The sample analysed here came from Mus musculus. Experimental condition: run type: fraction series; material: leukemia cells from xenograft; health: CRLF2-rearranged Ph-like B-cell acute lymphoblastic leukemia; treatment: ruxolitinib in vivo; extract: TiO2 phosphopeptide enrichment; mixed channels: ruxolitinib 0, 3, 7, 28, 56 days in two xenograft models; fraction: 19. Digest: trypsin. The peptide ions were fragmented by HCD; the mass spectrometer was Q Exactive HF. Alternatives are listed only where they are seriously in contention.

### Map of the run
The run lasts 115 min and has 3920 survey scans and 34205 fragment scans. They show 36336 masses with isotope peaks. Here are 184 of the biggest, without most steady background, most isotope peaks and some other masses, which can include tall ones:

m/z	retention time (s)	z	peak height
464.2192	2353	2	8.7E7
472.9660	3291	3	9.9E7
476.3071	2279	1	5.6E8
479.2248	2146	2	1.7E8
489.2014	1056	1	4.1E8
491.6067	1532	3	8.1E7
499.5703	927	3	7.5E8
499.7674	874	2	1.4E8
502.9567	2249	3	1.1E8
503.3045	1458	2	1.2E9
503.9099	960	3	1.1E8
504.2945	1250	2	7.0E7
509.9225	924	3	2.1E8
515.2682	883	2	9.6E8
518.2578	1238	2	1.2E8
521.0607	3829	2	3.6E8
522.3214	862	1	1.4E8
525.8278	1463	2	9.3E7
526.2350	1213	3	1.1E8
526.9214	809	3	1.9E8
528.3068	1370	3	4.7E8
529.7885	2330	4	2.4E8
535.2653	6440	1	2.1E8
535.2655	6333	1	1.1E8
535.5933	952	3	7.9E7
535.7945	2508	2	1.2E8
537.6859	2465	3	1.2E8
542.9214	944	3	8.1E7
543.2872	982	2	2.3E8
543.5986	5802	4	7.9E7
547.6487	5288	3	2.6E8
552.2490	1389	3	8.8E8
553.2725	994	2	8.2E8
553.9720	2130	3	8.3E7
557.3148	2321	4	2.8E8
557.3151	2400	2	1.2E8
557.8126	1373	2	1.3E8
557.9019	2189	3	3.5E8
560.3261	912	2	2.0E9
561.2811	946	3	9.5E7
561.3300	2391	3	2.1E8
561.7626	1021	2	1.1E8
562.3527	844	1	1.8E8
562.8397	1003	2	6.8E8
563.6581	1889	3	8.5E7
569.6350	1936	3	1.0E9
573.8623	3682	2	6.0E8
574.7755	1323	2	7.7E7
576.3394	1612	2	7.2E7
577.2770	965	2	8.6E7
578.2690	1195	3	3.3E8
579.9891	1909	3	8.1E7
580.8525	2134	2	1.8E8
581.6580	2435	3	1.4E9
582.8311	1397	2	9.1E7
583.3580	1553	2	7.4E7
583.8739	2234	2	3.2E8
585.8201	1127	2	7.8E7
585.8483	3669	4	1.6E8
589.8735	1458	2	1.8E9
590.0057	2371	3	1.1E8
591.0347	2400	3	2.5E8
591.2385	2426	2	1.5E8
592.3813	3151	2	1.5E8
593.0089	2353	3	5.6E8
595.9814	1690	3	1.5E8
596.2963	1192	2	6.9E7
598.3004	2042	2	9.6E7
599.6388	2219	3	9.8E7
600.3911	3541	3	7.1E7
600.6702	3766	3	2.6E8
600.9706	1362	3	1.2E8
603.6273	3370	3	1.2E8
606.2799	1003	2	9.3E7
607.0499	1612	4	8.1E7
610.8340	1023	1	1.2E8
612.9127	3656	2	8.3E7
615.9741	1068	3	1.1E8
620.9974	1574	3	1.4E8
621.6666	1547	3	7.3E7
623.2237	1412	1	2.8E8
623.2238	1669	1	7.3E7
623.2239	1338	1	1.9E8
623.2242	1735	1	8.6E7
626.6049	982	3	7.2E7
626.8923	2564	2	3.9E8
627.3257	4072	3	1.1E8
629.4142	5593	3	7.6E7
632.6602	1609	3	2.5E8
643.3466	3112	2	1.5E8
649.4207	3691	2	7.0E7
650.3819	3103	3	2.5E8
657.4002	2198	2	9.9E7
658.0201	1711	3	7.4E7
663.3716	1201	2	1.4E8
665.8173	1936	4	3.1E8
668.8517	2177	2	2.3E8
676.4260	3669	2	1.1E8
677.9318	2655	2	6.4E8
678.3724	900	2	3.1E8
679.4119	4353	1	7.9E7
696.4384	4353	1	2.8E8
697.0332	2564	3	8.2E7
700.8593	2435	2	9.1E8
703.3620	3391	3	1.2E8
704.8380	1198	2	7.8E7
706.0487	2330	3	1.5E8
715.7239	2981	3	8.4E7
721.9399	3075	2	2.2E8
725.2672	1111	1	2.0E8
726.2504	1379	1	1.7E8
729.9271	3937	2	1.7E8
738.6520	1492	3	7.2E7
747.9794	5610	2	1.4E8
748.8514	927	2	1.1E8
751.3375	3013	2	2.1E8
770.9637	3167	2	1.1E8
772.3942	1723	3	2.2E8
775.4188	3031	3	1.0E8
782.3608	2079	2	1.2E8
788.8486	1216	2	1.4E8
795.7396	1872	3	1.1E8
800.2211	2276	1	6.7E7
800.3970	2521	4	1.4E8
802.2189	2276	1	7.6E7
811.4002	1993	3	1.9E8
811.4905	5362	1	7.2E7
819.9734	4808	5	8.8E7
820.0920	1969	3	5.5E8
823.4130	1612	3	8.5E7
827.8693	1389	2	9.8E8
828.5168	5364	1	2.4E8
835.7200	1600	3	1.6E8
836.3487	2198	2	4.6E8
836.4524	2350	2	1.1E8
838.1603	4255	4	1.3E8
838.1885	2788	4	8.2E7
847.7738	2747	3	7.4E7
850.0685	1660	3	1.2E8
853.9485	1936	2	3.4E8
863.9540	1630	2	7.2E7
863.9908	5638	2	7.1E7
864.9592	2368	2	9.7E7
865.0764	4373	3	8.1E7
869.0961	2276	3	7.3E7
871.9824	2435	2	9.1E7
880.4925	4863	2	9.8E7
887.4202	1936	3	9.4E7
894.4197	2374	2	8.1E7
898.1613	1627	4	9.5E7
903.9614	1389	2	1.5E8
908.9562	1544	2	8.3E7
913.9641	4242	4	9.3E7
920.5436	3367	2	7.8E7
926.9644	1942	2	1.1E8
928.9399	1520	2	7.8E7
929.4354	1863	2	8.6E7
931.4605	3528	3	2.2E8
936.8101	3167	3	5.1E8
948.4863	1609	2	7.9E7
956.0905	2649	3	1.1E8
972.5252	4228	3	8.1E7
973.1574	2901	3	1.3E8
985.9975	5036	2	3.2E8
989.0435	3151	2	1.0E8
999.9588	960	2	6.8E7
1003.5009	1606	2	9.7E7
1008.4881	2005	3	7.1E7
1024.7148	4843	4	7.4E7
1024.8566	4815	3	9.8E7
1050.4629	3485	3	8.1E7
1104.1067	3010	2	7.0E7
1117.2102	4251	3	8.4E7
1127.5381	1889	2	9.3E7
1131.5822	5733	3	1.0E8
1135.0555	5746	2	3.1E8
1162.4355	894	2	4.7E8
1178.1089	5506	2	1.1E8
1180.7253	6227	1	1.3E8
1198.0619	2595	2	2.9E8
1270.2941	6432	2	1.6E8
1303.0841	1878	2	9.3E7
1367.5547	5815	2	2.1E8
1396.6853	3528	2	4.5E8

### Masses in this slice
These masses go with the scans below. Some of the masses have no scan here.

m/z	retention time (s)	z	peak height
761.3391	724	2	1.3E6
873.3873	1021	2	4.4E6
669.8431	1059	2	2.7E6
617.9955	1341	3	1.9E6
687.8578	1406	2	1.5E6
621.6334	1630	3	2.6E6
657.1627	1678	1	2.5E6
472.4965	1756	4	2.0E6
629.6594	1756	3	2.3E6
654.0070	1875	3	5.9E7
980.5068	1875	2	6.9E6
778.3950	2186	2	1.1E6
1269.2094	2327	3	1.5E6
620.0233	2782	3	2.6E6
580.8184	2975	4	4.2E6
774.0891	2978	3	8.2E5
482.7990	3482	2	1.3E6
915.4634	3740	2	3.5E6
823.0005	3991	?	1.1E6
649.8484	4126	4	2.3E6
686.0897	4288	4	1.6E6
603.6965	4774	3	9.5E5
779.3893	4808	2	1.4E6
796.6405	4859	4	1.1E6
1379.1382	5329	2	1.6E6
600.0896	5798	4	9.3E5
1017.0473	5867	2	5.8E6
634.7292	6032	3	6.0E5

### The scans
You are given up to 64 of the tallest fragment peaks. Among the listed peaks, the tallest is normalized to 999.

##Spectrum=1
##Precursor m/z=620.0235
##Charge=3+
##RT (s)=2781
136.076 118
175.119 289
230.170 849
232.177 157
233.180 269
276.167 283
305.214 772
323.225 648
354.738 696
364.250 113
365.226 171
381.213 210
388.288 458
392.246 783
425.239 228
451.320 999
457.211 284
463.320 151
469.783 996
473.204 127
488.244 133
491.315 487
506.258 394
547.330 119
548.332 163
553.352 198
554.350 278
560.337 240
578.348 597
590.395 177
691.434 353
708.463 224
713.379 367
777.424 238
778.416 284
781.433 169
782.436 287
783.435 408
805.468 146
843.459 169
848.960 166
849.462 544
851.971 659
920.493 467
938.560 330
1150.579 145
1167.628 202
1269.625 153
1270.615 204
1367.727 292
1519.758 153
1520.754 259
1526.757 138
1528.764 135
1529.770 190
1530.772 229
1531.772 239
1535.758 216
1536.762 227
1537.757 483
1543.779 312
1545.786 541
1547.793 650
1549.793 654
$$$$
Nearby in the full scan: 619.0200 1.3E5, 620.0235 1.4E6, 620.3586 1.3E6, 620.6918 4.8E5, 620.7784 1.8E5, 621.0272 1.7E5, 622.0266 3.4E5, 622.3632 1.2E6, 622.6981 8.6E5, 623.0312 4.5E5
Interpretation: (+304.21)-SVSLNDTETRK(+304.21)
Estimated confidence: near certain, 99%
Assigned peaks: 451.320 -> y1 +K(+304.21), 708.463 -> y3 +TR, 354.738 -> y3²⁺, 938.560 -> y5 +TE, 469.783 -> y5²⁺, 1167.628 -> y7 +ND, 392.246 -> b1 +(+304.21)-S, 491.315 -> b2 +V, 578.348 -> b3 +S, 691.434 -> b4 +L, 805.468 -> b5 +N, 920.493 -> b6 +D, 590.395 -> y2-NH3, 560.337 -> b3-H2O, 364.250 -> a1, 463.320 -> a2, 488.244 -> internal TETR, 305.214 -> tag ion

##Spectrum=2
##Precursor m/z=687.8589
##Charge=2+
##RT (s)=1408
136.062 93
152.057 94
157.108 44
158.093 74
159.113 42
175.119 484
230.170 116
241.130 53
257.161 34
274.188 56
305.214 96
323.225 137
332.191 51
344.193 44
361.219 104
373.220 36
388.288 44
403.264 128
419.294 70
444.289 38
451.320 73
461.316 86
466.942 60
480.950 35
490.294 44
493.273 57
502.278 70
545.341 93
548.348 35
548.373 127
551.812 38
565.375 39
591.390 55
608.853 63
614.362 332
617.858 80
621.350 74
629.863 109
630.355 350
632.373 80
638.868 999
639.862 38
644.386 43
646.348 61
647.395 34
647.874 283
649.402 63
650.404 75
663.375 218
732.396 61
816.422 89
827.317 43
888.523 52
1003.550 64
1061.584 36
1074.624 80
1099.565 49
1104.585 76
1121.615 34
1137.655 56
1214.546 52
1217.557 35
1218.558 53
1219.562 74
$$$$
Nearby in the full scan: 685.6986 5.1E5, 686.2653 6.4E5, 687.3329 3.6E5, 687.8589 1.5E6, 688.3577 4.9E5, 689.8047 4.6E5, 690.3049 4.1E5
Interpretation: (+304.21)-RSDS(+79.97)AISVR
Estimated confidence: near certain, 99%
Assigned peaks: 175.119 -> y1 +R, 274.188 -> y2 +V, 361.219 -> y3 +S, 545.341 -> y5 +AI, 461.316 -> b1 +(+304.21)-R, 548.348 -> b2 +S, 663.375 -> b3 +D, 157.108 -> y1-H2O, 158.093 -> y1-NH3, 257.161 -> y2-NH3, 344.193 -> y3-NH3, 614.362 -> y6-H3PO4, 816.422 -> y8-H3PO4, 646.348 -> b3-NH3, 732.396 -> b4-H3PO4, 1003.550 -> b7-H3PO4, 502.278 -> b7-H3PO4²⁺, 551.812 -> b8-H3PO4²⁺, 638.868 -> prec-H3PO4²⁺, 305.214 -> tag ion

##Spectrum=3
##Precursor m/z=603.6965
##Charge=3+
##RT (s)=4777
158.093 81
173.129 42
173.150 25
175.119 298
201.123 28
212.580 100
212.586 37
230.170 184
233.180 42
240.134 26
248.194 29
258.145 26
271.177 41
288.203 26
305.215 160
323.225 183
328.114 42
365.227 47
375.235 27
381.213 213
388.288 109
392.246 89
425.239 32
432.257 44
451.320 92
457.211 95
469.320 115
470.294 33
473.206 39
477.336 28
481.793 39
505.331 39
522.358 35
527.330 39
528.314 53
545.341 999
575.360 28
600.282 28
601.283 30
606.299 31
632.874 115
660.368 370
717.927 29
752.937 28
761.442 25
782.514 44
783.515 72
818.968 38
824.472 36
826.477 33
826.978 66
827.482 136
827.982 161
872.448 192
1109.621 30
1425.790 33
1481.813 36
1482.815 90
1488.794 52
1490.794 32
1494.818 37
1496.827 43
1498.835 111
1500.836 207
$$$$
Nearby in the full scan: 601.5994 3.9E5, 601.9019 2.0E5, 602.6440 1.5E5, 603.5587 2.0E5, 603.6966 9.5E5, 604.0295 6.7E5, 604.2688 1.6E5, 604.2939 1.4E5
Interpretation: (+304.21)-SLK(+304.21)PDDLGSLR
Estimated confidence: near certain, 99%
Assigned peaks: 175.119 -> y1 +R, 288.203 -> y2 +L, 375.235 -> y3 +S, 432.257 -> y4 +G, 545.341 -> y5 +L, 660.368 -> y6 +D, 872.448 -> y8 +PD, 392.246 -> b1 +(+304.21)-S, 505.331 -> b2 +L, 469.320 -> b3²⁺ +K(+304.21), 575.360 -> b5²⁺ +PD, 632.874 -> b6²⁺ +D, 717.927 -> b8²⁺ +LG, 761.442 -> b9²⁺ +S, 158.093 -> y1-NH3, 271.177 -> y2-NH3, 527.330 -> y5-H2O, 528.314 -> y5-NH3, 752.937 -> b9-NH3²⁺, 477.336 -> a2, 173.129 -> internal SL-CO, 201.123 -> internal SL, 240.134 -> internal LGS-H2O, 258.145 -> internal LGS, 328.114 -> internal PDD, 305.215 -> tag ion

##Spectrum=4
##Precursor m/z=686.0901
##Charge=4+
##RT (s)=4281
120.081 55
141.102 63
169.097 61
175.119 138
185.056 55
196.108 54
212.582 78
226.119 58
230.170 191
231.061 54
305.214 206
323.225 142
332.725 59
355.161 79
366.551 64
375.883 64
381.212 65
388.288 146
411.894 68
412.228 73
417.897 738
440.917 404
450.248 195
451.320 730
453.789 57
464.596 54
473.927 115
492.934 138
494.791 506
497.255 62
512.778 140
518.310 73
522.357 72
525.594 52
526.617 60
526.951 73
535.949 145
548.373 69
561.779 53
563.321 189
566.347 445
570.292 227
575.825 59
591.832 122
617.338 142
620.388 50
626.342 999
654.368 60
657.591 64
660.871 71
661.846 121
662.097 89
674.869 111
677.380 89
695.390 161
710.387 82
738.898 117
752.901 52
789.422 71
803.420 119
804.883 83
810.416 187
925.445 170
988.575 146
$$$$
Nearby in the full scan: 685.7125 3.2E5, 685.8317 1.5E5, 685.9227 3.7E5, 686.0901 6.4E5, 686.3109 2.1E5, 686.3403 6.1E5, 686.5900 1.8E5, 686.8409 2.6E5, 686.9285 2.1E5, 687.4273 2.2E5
Interpretation: (+304.21)-RILEGDHGS(+79.97)PAGEIDDEDK(+304.21)
Estimated confidence: near certain, 99%
Assigned peaks: 451.320 -> y1 +K(+304.21), 566.347 -> y2 +D, 695.390 -> y3 +E, 810.416 -> y4 +D, 925.445 -> y5 +D, 988.575 -> b6, 494.791 -> b6²⁺, 563.321 -> b7²⁺ +H, 375.883 -> b7³⁺, 591.832 -> b8²⁺ +G, 525.594 -> b12³⁺, 677.380 -> y3-H2O, 626.342 -> b9-H3PO4²⁺, 674.869 -> b10-H3PO4²⁺, 710.387 -> b11-H3PO4²⁺, 738.898 -> b12-H3PO4²⁺, 803.420 -> b13-H3PO4²⁺, 141.102 -> internal PA-CO, 169.097 -> internal PA, 226.119 -> internal PAG, 231.061 -> internal DD, 355.161 -> internal PAGE, 305.214 -> tag ion

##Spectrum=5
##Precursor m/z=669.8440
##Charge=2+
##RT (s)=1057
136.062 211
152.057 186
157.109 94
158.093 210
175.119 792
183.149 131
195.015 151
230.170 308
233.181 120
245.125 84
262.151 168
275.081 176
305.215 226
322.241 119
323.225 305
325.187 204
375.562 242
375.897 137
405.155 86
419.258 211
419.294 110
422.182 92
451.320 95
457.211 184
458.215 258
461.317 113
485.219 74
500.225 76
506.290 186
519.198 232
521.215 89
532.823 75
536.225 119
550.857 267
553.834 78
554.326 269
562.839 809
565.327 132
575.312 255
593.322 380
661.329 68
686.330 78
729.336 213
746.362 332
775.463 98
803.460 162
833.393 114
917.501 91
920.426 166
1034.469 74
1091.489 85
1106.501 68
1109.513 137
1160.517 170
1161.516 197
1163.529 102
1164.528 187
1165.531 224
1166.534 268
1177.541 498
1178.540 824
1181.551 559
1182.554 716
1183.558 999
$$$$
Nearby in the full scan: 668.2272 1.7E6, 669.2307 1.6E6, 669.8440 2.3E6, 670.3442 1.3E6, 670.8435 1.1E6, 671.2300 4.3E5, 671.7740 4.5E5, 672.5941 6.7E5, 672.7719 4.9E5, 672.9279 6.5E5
Interpretation: (+304.21)-NSSPLNC(+57.02)SR
Estimated confidence: near certain, 99%
Assigned peaks: 175.119 -> y1 +R, 262.151 -> y2 +S, 422.182 -> y3 +C(+57.02), 536.225 -> y4 +N, 746.362 -> y6 +PL, 833.393 -> y7 +S, 920.426 -> y8 +S, 419.258 -> b1 +(+304.21)-N, 506.290 -> b2 +S, 593.322 -> b3 +S, 803.460 -> b5 +PL, 917.501 -> b6 +N, 157.109 -> y1-H2O, 158.093 -> y1-NH3, 245.125 -> y2-NH3, 405.155 -> y3-NH3, 519.198 -> y4-NH3, 729.336 -> y6-NH3, 575.312 -> b3-H2O, 565.327 -> a3, 775.463 -> a5, 661.329 -> prec-NH3²⁺, 325.187 -> internal PLN, 485.219 -> internal PLNC(+57.02), 305.215 -> tag ion

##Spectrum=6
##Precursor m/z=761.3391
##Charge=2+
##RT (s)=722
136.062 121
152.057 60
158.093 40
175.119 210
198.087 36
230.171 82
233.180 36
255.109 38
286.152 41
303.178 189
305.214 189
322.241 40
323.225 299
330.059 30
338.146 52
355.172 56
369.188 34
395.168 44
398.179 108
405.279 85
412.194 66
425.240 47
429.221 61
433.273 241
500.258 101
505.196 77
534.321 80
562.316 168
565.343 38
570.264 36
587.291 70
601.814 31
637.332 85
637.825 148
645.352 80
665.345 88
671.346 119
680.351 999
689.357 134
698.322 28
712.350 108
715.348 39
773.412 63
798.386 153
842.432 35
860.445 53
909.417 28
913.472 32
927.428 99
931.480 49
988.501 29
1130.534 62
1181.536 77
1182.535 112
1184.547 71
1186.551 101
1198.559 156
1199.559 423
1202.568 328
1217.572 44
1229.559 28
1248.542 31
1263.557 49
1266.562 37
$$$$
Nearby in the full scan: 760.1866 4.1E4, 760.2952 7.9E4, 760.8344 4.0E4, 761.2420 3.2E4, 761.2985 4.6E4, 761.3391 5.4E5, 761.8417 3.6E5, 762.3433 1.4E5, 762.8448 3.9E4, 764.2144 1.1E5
Interpretation: (+304.21)-QEM(+15.99)QSAGS(+79.97)QR
Estimated confidence: near certain, 98%
Assigned peaks: 175.119 -> y1 +R, 303.178 -> y2 +Q, 433.273 -> b1 +(+304.21)-Q, 562.316 -> b2 +E, 158.093 -> y1-NH3, 286.152 -> y2-NH3, 429.221 -> y4-H3PO4, 500.258 -> y5-H3PO4, 587.291 -> y6-H3PO4, 715.348 -> y7-H3PO4, 645.352 -> b3-CH4SO, 773.412 -> b4-CH4SO, 860.445 -> b5-CH4SO, 931.480 -> b6-CH4SO, 988.501 -> b7-CH4SO, 405.279 -> a1, 534.321 -> a2, 712.350 -> prec-H3PO4²⁺, 305.214 -> tag ion

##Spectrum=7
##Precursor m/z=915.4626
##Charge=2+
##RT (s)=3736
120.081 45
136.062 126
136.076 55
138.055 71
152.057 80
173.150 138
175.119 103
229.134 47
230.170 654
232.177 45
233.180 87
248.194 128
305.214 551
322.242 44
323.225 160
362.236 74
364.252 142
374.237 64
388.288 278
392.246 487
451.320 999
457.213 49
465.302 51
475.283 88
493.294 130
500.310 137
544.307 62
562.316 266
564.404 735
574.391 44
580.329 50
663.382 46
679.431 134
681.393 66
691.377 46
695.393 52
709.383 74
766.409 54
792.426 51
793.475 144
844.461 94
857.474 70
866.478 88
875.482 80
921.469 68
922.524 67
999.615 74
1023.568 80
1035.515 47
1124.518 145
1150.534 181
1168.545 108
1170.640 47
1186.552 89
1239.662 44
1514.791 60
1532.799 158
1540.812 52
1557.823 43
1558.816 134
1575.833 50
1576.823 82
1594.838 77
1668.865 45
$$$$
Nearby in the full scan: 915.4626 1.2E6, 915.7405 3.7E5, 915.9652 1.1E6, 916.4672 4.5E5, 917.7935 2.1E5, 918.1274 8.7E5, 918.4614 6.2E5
Interpretation: (+304.21)-STS(+79.97)FTENDLK(+304.21)
Estimated confidence: very likely, 95%
Assigned peaks: 451.320 -> y1 +K(+304.21), 564.404 -> y2 +L, 679.431 -> y3 +D, 793.475 -> y4 +N, 922.524 -> y5 +E, 1023.568 -> y6 +T, 1170.640 -> y7 +F, 392.246 -> b1 +(+304.21)-S, 493.294 -> b2 +T, 1239.662 -> y8-H3PO4, 475.283 -> b2-H2O, 562.316 -> b3-H3PO4, 709.383 -> b4-H3PO4, 1168.545 -> b8-H3PO4, 364.252 -> a1, 465.302 -> a2, 866.478 -> prec-H3PO4²⁺, 120.081 -> immonium F, 305.214 -> tag ion

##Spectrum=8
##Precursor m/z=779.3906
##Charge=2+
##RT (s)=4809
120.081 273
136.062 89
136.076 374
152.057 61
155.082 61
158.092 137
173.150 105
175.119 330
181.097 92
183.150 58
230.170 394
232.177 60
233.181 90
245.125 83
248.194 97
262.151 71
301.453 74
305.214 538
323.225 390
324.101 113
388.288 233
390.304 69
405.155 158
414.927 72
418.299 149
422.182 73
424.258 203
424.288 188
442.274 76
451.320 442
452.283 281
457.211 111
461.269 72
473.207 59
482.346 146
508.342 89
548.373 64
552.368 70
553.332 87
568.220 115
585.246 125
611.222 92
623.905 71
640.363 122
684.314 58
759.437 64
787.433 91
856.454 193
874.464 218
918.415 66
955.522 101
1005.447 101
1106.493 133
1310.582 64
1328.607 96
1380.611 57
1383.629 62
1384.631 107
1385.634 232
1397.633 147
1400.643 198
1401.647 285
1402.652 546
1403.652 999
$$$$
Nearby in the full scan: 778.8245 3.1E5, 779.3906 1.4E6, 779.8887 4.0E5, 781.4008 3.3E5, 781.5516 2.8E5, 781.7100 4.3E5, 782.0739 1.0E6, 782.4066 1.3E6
Interpretation: (+304.21)-FTSFSVYC(+57.02)SR
Estimated confidence: near certain, 99%
Assigned peaks: 175.119 -> y1 +R, 262.151 -> y2 +S, 422.182 -> y3 +C(+57.02), 585.246 -> y4 +Y, 684.314 -> y5 +V, 918.415 -> y7 +FS, 1005.447 -> y8 +S, 1106.493 -> y9 +T, 452.283 -> b1 +(+304.21)-F, 553.332 -> b2 +T, 640.363 -> b3 +S, 787.433 -> b4 +F, 874.464 -> b5 +S, 158.092 -> y1-NH3, 245.125 -> y2-NH3, 405.155 -> y3-NH3, 568.220 -> y4-NH3, 856.454 -> b5-H2O, 955.522 -> b6-H2O, 424.288 -> a1, 759.437 -> a4, 120.081 -> immonium F, 136.076 -> immonium Y, 305.214 -> tag ion

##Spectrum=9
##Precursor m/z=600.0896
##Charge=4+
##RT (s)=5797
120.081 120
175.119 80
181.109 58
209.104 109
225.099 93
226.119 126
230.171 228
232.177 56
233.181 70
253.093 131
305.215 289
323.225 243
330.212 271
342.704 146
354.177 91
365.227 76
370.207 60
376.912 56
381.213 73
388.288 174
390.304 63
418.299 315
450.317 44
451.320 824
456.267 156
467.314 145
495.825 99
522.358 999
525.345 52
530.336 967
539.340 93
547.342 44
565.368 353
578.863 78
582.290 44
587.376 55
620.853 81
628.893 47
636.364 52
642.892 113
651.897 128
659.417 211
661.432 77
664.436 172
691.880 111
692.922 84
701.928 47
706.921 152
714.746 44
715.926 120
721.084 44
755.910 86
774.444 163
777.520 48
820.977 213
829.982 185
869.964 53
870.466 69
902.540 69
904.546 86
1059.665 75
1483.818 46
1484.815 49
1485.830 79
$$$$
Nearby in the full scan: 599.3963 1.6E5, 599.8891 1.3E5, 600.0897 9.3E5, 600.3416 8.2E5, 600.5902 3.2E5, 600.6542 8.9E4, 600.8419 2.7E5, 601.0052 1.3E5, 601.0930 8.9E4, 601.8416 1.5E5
Interpretation: (+304.21)-LFVIRGS(+79.97)PQQIDHAK(+304.21)
Estimated confidence: near certain, 99%
Assigned peaks: 451.320 -> y1 +K(+304.21), 522.358 -> y2 +A, 659.417 -> y3 +H, 330.212 -> y3²⁺, 774.444 -> y4 +D, 620.853 -> y8²⁺, 418.299 -> b1 +(+304.21)-L, 565.368 -> b2 +F, 664.436 -> b3 +V, 777.520 -> b4 +I, 467.314 -> b5²⁺ +R, 495.825 -> b6²⁺ +G, 691.880 -> b9²⁺ +S(+79.97)PQ, 755.910 -> b10²⁺ +Q, 869.964 -> b12²⁺ +ID, 1059.665 -> b7-H3PO4, 530.336 -> b7-H3PO4²⁺, 578.863 -> b8-H3PO4²⁺, 642.892 -> b9-H3PO4²⁺, 706.921 -> b10-H3PO4²⁺, 820.977 -> b12-H3PO4²⁺, 390.304 -> a1, 181.109 -> internal HA-CO, 209.104 -> internal HA, 225.099 -> internal DH-CO, 226.119 -> internal PQ, 253.093 -> internal DH, 354.177 -> internal PQQ, 370.207 -> internal QQI, 582.290 -> internal PQQID, 120.081 -> immonium F, 305.215 -> tag ion, 870.466 -> b12²⁺ isotope

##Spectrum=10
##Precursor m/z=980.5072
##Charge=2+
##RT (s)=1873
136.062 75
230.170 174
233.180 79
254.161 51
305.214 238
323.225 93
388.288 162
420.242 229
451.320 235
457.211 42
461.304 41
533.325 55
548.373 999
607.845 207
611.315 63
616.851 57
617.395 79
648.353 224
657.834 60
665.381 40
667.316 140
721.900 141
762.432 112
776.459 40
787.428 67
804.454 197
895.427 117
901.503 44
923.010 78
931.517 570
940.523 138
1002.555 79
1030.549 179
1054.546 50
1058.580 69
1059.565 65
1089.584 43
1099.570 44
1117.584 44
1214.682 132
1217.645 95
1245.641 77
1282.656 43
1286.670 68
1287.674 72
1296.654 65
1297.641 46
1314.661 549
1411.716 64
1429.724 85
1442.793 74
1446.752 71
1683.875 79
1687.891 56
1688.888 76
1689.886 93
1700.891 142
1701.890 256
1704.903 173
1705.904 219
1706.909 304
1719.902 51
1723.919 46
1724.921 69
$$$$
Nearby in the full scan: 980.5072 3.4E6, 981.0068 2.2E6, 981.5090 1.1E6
Interpretation: (+304.21)-DEPS(+79.97)K(+304.21)S(+79.97)PK(+304.21)
Estimated confidence: near certain, 99%
Assigned peaks: 451.320 -> y1 +K(+304.21), 548.373 -> y2 +P, 1314.661 -> y5 +S(+79.97)K(+304.21)S(+79.97), 657.834 -> y5²⁺, 1411.716 -> y6 +P, 420.242 -> b1 +(+304.21)-D, 1245.641 -> b5, 617.395 -> y3-H3PO4, 1296.654 -> y5-H2O, 1297.641 -> y5-NH3, 1442.793 -> y7-H3PO4, 721.900 -> y7-H3PO4²⁺, 1217.645 -> a5, 931.517 -> prec-H3PO4²⁺, 305.214 -> tag ion

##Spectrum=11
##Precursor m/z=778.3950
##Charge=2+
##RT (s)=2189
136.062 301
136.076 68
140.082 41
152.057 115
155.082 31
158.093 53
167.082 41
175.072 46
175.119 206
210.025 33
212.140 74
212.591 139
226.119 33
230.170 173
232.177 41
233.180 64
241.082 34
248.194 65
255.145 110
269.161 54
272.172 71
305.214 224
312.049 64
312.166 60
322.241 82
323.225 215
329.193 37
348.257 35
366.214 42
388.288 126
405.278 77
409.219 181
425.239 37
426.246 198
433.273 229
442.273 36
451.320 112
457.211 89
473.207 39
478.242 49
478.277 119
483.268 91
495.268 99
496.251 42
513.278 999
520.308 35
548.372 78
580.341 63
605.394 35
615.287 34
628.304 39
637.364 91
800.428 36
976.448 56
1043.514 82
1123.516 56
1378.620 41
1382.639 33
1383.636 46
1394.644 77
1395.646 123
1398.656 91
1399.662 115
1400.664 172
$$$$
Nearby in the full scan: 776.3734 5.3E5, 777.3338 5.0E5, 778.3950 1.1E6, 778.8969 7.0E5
Interpretation: (+304.21)-QFGYQDSPGPR
Estimated confidence: near certain, 99%
Assigned peaks: 175.119 -> y1 +R, 272.172 -> y2 +P, 329.193 -> y3 +G, 426.246 -> y4 +P, 513.278 -> y5 +S, 628.304 -> y6 +D, 976.448 -> y9 +GYQ, 1123.516 -> y10 +F, 433.273 -> b1 +(+304.21)-Q, 580.341 -> b2 +F, 637.364 -> b3 +G, 800.428 -> b4 +Y, 1043.514 -> b6 +QD, 158.093 -> y1-NH3, 255.145 -> y2-NH3, 312.166 -> y3-NH3, 409.219 -> y4-NH3, 495.268 -> y5-H2O, 496.251 -> y5-NH3, 405.278 -> a1, 155.082 -> internal PG, 136.076 -> immonium Y, 305.214 -> tag ion

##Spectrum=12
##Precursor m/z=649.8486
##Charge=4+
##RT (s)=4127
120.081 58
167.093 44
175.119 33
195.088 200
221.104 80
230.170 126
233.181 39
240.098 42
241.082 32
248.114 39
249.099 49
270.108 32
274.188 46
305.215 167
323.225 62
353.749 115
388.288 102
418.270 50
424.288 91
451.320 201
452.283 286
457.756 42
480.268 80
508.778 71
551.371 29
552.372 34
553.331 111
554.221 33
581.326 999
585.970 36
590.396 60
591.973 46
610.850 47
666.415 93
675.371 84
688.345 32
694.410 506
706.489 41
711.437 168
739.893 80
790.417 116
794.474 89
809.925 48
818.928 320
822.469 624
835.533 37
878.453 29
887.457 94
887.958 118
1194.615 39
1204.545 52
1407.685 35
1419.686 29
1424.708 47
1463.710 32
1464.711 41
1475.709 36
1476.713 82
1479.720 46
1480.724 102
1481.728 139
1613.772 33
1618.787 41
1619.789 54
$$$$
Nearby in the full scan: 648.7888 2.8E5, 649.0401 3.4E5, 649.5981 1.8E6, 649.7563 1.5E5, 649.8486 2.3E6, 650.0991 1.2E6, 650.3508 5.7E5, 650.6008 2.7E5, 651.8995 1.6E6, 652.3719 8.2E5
Interpretation: (+304.21)-FELQHGTEEQQEEVRK(+304.21) isolated at M+1
Estimated confidence: near certain, 99%
Assigned peaks: 451.320 -> y1 +K(+304.21), 706.489 -> y3 +VR, 353.749 -> y3²⁺, 835.533 -> y4 +E, 418.270 -> y4²⁺, 610.850 -> y7²⁺ +QQE, 675.371 -> y8²⁺ +E, 739.893 -> y9²⁺ +E, 790.417 -> y10²⁺ +T, 818.928 -> y11²⁺ +G, 887.457 -> y12²⁺ +H, 591.973 -> y12³⁺, 452.283 -> b1 +(+304.21)-F, 581.326 -> b2 +E, 694.410 -> b3 +L, 822.469 -> b4 +Q, 480.268 -> b5²⁺ +H, 508.778 -> b6²⁺ +G, 688.345 -> b9²⁺ +TEE, 590.396 -> y2-NH3, 809.925 -> y11-H2O²⁺, 878.453 -> y12-H2O²⁺, 424.288 -> a1, 553.331 -> a2, 666.415 -> a3, 794.474 -> a4, 167.093 -> internal HG-CO, 195.088 -> internal HG, 120.081 -> immonium F, 305.215 -> tag ion, 887.958 -> y12²⁺ isotope

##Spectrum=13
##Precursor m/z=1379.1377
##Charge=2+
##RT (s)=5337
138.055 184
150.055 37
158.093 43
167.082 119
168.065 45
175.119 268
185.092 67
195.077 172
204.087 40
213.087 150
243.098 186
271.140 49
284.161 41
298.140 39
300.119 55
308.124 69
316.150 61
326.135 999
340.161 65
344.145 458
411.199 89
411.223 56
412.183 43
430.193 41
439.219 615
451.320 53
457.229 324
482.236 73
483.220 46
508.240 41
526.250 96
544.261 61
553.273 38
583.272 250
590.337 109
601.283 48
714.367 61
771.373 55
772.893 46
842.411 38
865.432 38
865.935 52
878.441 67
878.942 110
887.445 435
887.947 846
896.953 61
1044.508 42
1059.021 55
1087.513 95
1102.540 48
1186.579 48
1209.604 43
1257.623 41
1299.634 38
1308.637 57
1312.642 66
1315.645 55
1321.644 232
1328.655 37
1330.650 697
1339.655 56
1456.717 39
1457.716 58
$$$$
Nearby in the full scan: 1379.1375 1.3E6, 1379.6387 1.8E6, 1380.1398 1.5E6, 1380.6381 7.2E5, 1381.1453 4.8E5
Interpretation: (+42.01)-AETLSGLGDASAAGAAAVSSAAS(+79.97)ETGTRR
Estimated confidence: toss-up, 50%
Alternatives: (+42.01)-AETLSGLGDASAAGAAAVSS(+79.97)AASETGTRR [long shot, 20%]; (+42.01)-AETLSGLGDASAAGAAAVS(+79.97)SAASETGTRR [long shot, 15%]; other [long shot, 15%]
Assigned peaks, taking the likeliest candidate: 175.119 -> y1 +R, 590.337 -> y5, 243.098 -> b2 +(+42.01)-AE, 344.145 -> b3 +T, 457.229 -> b4 +L, 544.261 -> b5 +S, 601.283 -> b6 +G, 714.367 -> b7 +L, 158.093 -> y1-NH3, 772.893 -> y17-H3PO4²⁺, 887.445 -> y20-H3PO4²⁺, 326.135 -> b3-H2O, 439.219 -> b4-H2O, 526.250 -> b5-H2O, 583.272 -> b6-H2O, 316.150 -> a3, 271.140 -> internal AAGA, 887.947 -> y20-H3PO4²⁺ isotope

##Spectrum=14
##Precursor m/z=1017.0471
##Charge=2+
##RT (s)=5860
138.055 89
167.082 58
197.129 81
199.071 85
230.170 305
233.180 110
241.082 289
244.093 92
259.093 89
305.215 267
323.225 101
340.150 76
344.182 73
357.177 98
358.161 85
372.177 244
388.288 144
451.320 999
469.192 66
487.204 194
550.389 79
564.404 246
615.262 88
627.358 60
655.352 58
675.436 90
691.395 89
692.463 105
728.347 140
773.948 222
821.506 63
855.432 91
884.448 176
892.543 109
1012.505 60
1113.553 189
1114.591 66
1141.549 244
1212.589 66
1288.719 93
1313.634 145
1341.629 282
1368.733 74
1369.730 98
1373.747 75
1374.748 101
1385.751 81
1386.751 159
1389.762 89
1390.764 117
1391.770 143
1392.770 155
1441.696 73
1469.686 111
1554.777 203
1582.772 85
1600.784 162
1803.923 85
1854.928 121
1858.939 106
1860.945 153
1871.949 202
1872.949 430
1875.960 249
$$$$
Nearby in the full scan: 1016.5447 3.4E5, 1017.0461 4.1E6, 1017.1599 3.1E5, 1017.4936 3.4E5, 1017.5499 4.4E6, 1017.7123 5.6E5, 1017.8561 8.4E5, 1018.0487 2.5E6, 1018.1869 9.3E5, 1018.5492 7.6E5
Interpretation: (+42.01)-SELDQLRQEAEQLK(+304.21)
Estimated confidence: near certain, 99%
Assigned peaks: 451.320 -> y1 +K(+304.21), 564.404 -> y2 +L, 692.463 -> y3 +Q, 821.506 -> y4 +E, 892.543 -> y5 +A, 773.948 -> y10²⁺, 259.093 -> b2 +(+42.01)-SE, 372.177 -> b3 +L, 487.204 -> b4 +D, 615.262 -> b5 +Q, 728.347 -> b6 +L, 884.448 -> b7 +R, 1012.505 -> b8 +Q, 1141.549 -> b9 +E, 1212.589 -> b10 +A, 1341.629 -> b11 +E, 1469.686 -> b12 +Q, 1582.772 -> b13 +L, 675.436 -> y3-NH3, 1288.719 -> y8-NH3, 241.082 -> b2-H2O, 469.192 -> b4-H2O, 344.182 -> a3, 1113.553 -> a9, 1313.634 -> a11, 1441.696 -> a12, 1554.777 -> a13, 244.093 -> internal DQ, 340.150 -> internal ELD-H2O, 357.177 -> internal LDQ, 358.161 -> internal ELD, 305.215 -> tag ion

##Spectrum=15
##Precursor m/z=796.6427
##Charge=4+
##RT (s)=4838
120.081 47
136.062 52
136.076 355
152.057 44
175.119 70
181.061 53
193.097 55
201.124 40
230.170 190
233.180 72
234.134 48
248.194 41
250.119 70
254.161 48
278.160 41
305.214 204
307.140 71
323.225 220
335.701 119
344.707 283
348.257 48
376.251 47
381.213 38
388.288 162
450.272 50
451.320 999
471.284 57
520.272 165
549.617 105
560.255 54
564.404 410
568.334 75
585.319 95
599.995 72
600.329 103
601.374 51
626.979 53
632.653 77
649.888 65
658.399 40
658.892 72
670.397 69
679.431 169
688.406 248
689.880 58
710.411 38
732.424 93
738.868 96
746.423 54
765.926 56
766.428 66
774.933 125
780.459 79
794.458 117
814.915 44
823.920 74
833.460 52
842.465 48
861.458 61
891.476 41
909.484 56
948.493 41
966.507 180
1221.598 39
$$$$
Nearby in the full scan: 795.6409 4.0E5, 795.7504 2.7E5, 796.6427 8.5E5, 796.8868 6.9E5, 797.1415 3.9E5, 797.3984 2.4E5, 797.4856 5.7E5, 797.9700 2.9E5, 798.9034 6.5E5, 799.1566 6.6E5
Interpretation: (+304.21)-RGTS(+79.97)PRPPEGGLGYS(+79.97)QLGDDDLK(+304.21)
Estimated confidence: toss-up, 60%
Alternatives: (+304.21)-RGTS(+79.97)PRPPEGGLGY(+79.97)SQLGDDDLK(+304.21) [long shot, 30%]; (+304.21)-RGT(+79.97)SPRPPEGGLGYS(+79.97)QLGDDDLK(+304.21) [long shot, 5%]
Assigned peaks, taking the likeliest candidate: 451.320 -> y1 +K(+304.21), 564.404 -> y2 +L, 679.431 -> y3 +D, 794.458 -> y4 +D, 909.484 -> y5 +D, 966.507 -> y6 +G, 520.272 -> b6²⁺, 738.868 -> b11²⁺, 823.920 -> b13²⁺ +LG, 549.617 -> b13³⁺, 891.476 -> y5-H2O, 948.493 -> y6-H2O, 601.374 -> b3-H2O, 688.406 -> b4-H3PO4, 344.707 -> b4-H3PO4²⁺, 471.284 -> b6-H3PO4²⁺, 568.334 -> b8-H3PO4²⁺, 689.880 -> b11-H3PO4²⁺, 746.423 -> b12-H3PO4²⁺, 774.933 -> b13-H3PO4²⁺, 814.915 -> b13-H2O²⁺, 254.161 -> internal PR, 136.076 -> immonium Y, 305.214 -> tag ion

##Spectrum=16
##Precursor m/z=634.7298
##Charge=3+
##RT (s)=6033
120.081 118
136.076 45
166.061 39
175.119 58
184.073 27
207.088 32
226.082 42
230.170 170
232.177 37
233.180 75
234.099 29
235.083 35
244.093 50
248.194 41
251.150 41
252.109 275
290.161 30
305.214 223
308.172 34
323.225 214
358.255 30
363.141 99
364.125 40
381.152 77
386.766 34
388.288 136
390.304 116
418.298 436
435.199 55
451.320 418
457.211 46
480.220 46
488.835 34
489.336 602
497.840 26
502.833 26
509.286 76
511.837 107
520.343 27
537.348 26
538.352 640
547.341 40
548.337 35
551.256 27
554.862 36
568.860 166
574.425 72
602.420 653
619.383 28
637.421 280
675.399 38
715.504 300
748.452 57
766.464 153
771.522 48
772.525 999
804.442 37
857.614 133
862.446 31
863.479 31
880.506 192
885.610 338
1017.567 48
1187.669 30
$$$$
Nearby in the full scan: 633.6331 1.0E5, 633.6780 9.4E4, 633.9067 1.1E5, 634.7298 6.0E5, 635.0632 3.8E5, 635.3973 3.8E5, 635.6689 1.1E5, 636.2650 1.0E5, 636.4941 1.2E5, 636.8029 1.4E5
Interpretation: (+304.21)-LAILGIHNEVSK(+304.21)
Estimated confidence: near certain, 99%
Assigned peaks: 451.320 -> y1 +K(+304.21), 538.352 -> y2 +S, 637.421 -> y3 +V, 766.464 -> y4 +E, 880.506 -> y5 +N, 1017.567 -> y6 +H, 509.286 -> y6²⁺, 1187.669 -> y8 +GI, 418.298 -> b1 +(+304.21)-L, 489.336 -> b2 +A, 602.420 -> b3 +I, 715.504 -> b4 +L, 772.525 -> b5 +G, 885.610 -> b6 +I, 511.837 -> b7²⁺ +H, 568.860 -> b8²⁺ +N, 520.343 -> y2-H2O, 748.452 -> y4-H2O, 863.479 -> y5-NH3, 502.833 -> b7-H2O²⁺, 390.304 -> a1, 574.425 -> a3, 857.614 -> a6, 226.082 -> internal NE-H2O, 244.093 -> internal NE, 251.150 -> internal IH, 252.109 -> internal HN, 308.172 -> internal GIH, 363.141 -> internal HNE-H2O, 381.152 -> internal HNE, 480.220 -> internal HNEV, 305.214 -> tag ion

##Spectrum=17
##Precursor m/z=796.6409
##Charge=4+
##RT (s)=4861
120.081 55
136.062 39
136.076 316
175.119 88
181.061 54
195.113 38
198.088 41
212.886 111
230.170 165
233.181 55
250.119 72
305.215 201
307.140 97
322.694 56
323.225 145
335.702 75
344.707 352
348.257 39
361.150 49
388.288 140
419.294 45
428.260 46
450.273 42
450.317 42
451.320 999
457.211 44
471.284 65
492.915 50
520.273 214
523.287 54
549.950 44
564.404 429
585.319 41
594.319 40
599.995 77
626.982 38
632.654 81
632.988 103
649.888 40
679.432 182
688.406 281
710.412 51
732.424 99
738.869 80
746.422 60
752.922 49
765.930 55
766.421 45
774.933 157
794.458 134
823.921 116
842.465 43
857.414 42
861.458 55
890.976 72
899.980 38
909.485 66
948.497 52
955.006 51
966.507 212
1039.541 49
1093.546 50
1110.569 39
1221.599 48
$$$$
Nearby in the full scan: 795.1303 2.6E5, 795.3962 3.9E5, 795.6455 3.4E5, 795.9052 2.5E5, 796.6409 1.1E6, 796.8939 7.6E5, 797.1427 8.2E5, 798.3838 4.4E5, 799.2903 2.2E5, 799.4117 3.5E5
Interpretation: (+304.21)-RGTS(+79.97)PRPPEGGLGYS(+79.97)QLGDDDLK(+304.21)
Estimated confidence: likely, 70%
Alternatives: (+304.21)-RGTS(+79.97)PRPPEGGLGY(+79.97)SQLGDDDLK(+304.21) [long shot, 25%]
Assigned peaks, taking the likeliest candidate: 451.320 -> y1 +K(+304.21), 564.404 -> y2 +L, 679.432 -> y3 +D, 794.458 -> y4 +D, 909.485 -> y5 +D, 966.507 -> y6 +G, 1039.541 -> b6, 520.273 -> b6²⁺, 738.869 -> b11²⁺, 492.915 -> b11³⁺, 823.921 -> b13²⁺ +LG, 948.497 -> y6-H2O, 688.406 -> b4-H3PO4, 344.707 -> b4-H3PO4²⁺, 471.284 -> b6-H3PO4²⁺, 746.422 -> b12-H3PO4²⁺, 774.933 -> b13-H3PO4²⁺, 195.113 -> internal PP, 136.076 -> immonium Y, 305.215 -> tag ion

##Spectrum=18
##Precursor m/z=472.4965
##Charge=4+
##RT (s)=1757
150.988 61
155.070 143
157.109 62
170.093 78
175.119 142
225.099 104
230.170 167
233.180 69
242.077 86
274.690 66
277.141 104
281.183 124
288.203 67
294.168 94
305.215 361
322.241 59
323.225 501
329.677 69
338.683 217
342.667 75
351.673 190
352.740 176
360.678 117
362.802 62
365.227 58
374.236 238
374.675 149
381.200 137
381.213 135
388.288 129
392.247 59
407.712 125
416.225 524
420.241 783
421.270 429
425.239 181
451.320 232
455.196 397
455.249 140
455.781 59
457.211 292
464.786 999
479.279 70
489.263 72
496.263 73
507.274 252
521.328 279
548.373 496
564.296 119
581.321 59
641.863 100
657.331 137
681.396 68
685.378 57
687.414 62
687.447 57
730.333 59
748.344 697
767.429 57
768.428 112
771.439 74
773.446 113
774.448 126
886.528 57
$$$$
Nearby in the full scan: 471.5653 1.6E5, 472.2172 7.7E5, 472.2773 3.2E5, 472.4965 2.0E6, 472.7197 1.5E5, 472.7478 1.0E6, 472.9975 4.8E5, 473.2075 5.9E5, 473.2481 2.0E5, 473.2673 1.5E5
Interpretation: (+304.21)-DSGS(+79.97)DLSHRPK(+304.21)
Estimated confidence: near certain, 99%
Assigned peaks: 451.320 -> y1 +K(+304.21), 548.373 -> y2 +P, 274.690 -> y2²⁺, 352.740 -> y3²⁺ +R, 421.270 -> y4²⁺ +H, 281.183 -> y4³⁺, 464.786 -> y5²⁺ +S, 521.328 -> y6²⁺ +L, 420.241 -> b1 +(+304.21)-D, 507.274 -> b2 +S, 564.296 -> b3 +G, 687.447 -> y3-NH3, 455.781 -> y5-H2O²⁺, 641.863 -> y9-H3PO4²⁺, 685.378 -> y10-H3PO4²⁺, 489.263 -> b2-H2O, 748.344 -> b5-H3PO4, 392.247 -> a1, 479.279 -> a2, 225.099 -> internal SH, 294.168 -> internal HR, 381.200 -> internal SHR, 305.215 -> tag ion

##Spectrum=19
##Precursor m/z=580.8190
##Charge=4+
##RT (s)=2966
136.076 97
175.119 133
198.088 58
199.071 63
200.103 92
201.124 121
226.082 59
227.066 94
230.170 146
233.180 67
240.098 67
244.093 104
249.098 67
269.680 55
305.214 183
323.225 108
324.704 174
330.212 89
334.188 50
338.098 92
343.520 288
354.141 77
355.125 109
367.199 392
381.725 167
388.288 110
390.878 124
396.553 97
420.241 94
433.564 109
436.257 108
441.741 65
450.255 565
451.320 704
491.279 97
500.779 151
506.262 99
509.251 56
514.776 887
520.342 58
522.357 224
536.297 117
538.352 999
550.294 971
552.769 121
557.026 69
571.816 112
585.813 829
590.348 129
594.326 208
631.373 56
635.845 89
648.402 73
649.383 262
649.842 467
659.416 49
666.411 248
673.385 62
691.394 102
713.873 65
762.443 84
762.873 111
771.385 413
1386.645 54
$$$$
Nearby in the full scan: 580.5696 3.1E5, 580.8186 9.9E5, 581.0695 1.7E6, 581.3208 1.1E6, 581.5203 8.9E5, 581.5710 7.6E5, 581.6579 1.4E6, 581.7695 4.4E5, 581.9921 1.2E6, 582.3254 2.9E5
Interpretation: (+304.21)-RTAEHEAAQQDLQSK(+304.21)
Estimated confidence: near certain, 99%
Assigned peaks: 451.320 -> y1 +K(+304.21), 538.352 -> y2 +S, 269.680 -> y2²⁺, 666.411 -> y3 +Q, 762.443 -> b4, 381.725 -> b4²⁺, 450.255 -> b5²⁺ +H, 514.776 -> b6²⁺ +E, 343.520 -> b6³⁺, 550.294 -> b7²⁺ +A, 367.199 -> b7³⁺, 585.813 -> b8²⁺ +A, 390.878 -> b8³⁺, 649.842 -> b9²⁺ +Q, 433.564 -> b9³⁺, 713.873 -> b10²⁺ +Q, 771.385 -> b11²⁺ +D, 520.342 -> y2-H2O, 648.402 -> y3-H2O, 649.383 -> y3-NH3, 324.704 -> y3-H2O²⁺, 441.741 -> b5-NH3²⁺, 506.262 -> b6-NH3²⁺, 762.873 -> b11-NH3²⁺, 200.103 -> internal AQ, 244.093 -> internal QD, 305.214 -> tag ion

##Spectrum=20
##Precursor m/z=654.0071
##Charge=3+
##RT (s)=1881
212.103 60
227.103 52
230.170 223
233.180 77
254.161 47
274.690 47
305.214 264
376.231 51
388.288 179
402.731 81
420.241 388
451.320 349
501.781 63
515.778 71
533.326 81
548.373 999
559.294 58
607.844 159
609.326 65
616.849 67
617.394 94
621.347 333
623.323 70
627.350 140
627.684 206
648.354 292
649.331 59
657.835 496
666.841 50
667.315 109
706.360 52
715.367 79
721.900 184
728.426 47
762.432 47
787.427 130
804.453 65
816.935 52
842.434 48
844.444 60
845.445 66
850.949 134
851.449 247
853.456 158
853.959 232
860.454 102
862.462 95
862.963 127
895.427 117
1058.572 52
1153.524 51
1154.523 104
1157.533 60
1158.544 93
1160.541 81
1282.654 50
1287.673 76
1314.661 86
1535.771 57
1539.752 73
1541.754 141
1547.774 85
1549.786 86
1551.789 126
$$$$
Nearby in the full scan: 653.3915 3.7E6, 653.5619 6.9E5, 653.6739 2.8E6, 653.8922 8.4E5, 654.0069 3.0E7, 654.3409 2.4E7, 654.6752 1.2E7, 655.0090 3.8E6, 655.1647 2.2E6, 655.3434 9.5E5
The same neutral mass as scan 10, in a different charge state and at about the same time. The peaks in common include that scan's b1, y1, y2, y5 and y5²⁺.
Interpretation: (+304.21)-DEPS(+79.97)K(+304.21)S(+79.97)PK(+304.21)
Estimated confidence: near certain, 99%
Assigned peaks: 451.320 -> y1 +K(+304.21), 548.373 -> y2 +P, 274.690 -> y2²⁺, 715.367 -> y3 +S(+79.97), 1314.661 -> y5 +S(+79.97)K(+304.21), 657.835 -> y5²⁺, 706.360 -> y6²⁺ +P, 420.241 -> b1 +(+304.21)-D, 623.323 -> b5²⁺, 617.394 -> y3-H3PO4, 649.331 -> y5-NH3²⁺, 721.900 -> y7-H3PO4²⁺, 621.347 -> prec-H3PO4³⁺, 305.214 -> tag ion

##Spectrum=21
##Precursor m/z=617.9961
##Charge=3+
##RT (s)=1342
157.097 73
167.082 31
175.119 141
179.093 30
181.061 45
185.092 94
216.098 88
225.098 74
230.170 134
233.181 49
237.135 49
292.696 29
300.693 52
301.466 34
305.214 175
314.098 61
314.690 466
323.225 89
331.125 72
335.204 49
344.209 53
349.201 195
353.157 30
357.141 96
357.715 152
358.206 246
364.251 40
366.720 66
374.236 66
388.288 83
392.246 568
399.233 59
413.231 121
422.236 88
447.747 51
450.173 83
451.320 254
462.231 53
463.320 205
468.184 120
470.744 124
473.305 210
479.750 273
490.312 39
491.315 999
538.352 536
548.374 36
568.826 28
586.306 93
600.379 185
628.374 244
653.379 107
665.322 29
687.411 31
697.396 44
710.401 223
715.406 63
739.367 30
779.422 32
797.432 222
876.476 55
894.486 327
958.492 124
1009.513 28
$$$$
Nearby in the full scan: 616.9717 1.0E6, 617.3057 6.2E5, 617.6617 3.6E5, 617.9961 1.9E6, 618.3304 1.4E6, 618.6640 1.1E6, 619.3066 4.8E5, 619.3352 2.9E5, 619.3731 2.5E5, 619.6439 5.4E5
Interpretation: (+304.21)-SVHSQDPSGDSK(+304.21)
Estimated confidence: near certain, 99%
Assigned peaks: 451.320 -> y1 +K(+304.21), 538.352 -> y2 +S, 653.379 -> y3 +D, 710.401 -> y4 +G, 797.432 -> y5 +S, 894.486 -> y6 +P, 447.747 -> y6²⁺, 1009.513 -> y7 +D, 392.246 -> b1 +(+304.21)-S, 491.315 -> b2 +V, 628.374 -> b3 +H, 314.690 -> b3²⁺, 715.406 -> b4 +S, 358.206 -> b4²⁺, 422.236 -> b5²⁺ +Q, 958.492 -> b6 +D, 479.750 -> b6²⁺, 779.422 -> y5-H2O, 876.476 -> y6-H2O, 473.305 -> b2-H2O, 697.396 -> b4-H2O, 349.201 -> b4-H2O²⁺, 413.231 -> b5-H2O²⁺, 470.744 -> b6-H2O²⁺, 364.251 -> a1, 463.320 -> a2, 600.379 -> a3, 687.411 -> a4, 157.097 -> internal PS-CO, 167.082 -> internal PS-H2O, 185.092 -> internal PS, 216.098 -> internal SQ, 225.098 -> internal HS, 237.135 -> internal VH, 331.125 -> internal SQD, 353.157 -> internal HSQ, 357.141 -> internal DPSG, 468.184 -> internal HSQD, 305.214 -> tag ion

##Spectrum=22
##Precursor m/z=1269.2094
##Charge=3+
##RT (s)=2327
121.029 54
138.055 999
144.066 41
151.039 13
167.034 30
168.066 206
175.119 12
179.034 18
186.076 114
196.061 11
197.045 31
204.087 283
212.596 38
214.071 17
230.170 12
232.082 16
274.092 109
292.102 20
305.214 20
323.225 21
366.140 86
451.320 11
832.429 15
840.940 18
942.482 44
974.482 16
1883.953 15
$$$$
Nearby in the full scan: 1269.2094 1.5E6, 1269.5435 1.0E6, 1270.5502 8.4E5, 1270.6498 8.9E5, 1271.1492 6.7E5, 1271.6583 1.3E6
Interpretation: none found

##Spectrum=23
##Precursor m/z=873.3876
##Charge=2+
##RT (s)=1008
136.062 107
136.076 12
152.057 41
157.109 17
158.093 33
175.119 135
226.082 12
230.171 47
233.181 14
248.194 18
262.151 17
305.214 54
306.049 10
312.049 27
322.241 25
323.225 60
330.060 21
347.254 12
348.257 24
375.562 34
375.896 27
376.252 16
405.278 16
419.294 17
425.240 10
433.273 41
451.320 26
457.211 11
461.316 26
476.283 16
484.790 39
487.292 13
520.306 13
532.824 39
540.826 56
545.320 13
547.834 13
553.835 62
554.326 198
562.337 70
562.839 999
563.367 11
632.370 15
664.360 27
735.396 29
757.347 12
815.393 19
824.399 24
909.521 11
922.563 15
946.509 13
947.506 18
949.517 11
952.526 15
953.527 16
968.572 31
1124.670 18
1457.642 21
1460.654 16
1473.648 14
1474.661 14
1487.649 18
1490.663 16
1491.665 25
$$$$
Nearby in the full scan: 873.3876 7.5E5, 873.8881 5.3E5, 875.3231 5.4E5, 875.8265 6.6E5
Interpretation: (+304.21)-QSSGAS(+79.97)SSSFSSSR
Estimated confidence: toss-up, 45%
Alternatives: (+304.21)-QSSGASS(+79.97)SSFSSSR [toss-up, 40%]; other [long shot, 15%]
Assigned peaks, taking the likeliest candidate: 175.119 -> y1 +R, 262.151 -> y2 +S, 757.347 -> y7, 433.273 -> b1 +(+304.21)-Q, 520.306 -> b2 +S, 664.360 -> b4 +SG, 735.396 -> b5 +A, 157.109 -> y1-H2O, 158.093 -> y1-NH3, 405.278 -> a1, 824.399 -> prec-H3PO4²⁺, 305.214 -> tag ion

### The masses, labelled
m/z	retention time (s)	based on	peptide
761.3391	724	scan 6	(+304.21)-QEM(+15.99)QSAGS(+79.97)QR
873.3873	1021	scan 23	(+304.21)-QSSGAS(+79.97)SSSFSSSR (site uncertain)
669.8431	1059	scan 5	(+304.21)-NSSPLNC(+57.02)SR
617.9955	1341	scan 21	(+304.21)-SVHSQDPSGDSK(+304.21)
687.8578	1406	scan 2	(+304.21)-RSDS(+79.97)AISVR
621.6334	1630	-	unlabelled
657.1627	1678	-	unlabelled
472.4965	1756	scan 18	(+304.21)-DSGS(+79.97)DLSHRPK(+304.21)
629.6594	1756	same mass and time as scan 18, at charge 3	(+304.21)-DSGS(+79.97)DLSHRPK(+304.21)
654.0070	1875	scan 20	(+304.21)-DEPS(+79.97)K(+304.21)S(+79.97)PK(+304.21)
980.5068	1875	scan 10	(+304.21)-DEPS(+79.97)K(+304.21)S(+79.97)PK(+304.21)
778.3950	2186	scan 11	(+304.21)-QFGYQDSPGPR
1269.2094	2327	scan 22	unlabelled
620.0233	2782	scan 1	(+304.21)-SVSLNDTETRK(+304.21)
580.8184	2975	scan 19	(+304.21)-RTAEHEAAQQDLQSK(+304.21)
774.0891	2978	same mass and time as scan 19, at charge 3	(+304.21)-RTAEHEAAQQDLQSK(+304.21)
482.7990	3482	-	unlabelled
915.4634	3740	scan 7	(+304.21)-STS(+79.97)FTENDLK(+304.21)
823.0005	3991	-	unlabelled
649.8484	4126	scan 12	(+304.21)-FELQHGTEEQQEEVRK(+304.21) isolated at M+1
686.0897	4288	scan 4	(+304.21)-RILEGDHGS(+79.97)PAGEIDDEDK(+304.21)
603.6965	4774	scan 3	(+304.21)-SLK(+304.21)PDDLGSLR
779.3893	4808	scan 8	(+304.21)-FTSFSVYC(+57.02)SR
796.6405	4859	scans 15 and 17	(+304.21)-RGTS(+79.97)PRPPEGGLGYS(+79.97)QLGDDDLK(+304.21) (site uncertain)
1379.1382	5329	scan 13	(+42.01)-AETLSGLGDASAAGAAAVSSAAS(+79.97)ETGTRR (site uncertain)
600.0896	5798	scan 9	(+304.21)-LFVIRGS(+79.97)PQQIDHAK(+304.21)
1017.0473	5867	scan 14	(+42.01)-SELDQLRQEAEQLK(+304.21)
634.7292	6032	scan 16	(+304.21)-LAILGIHNEVSK(+304.21)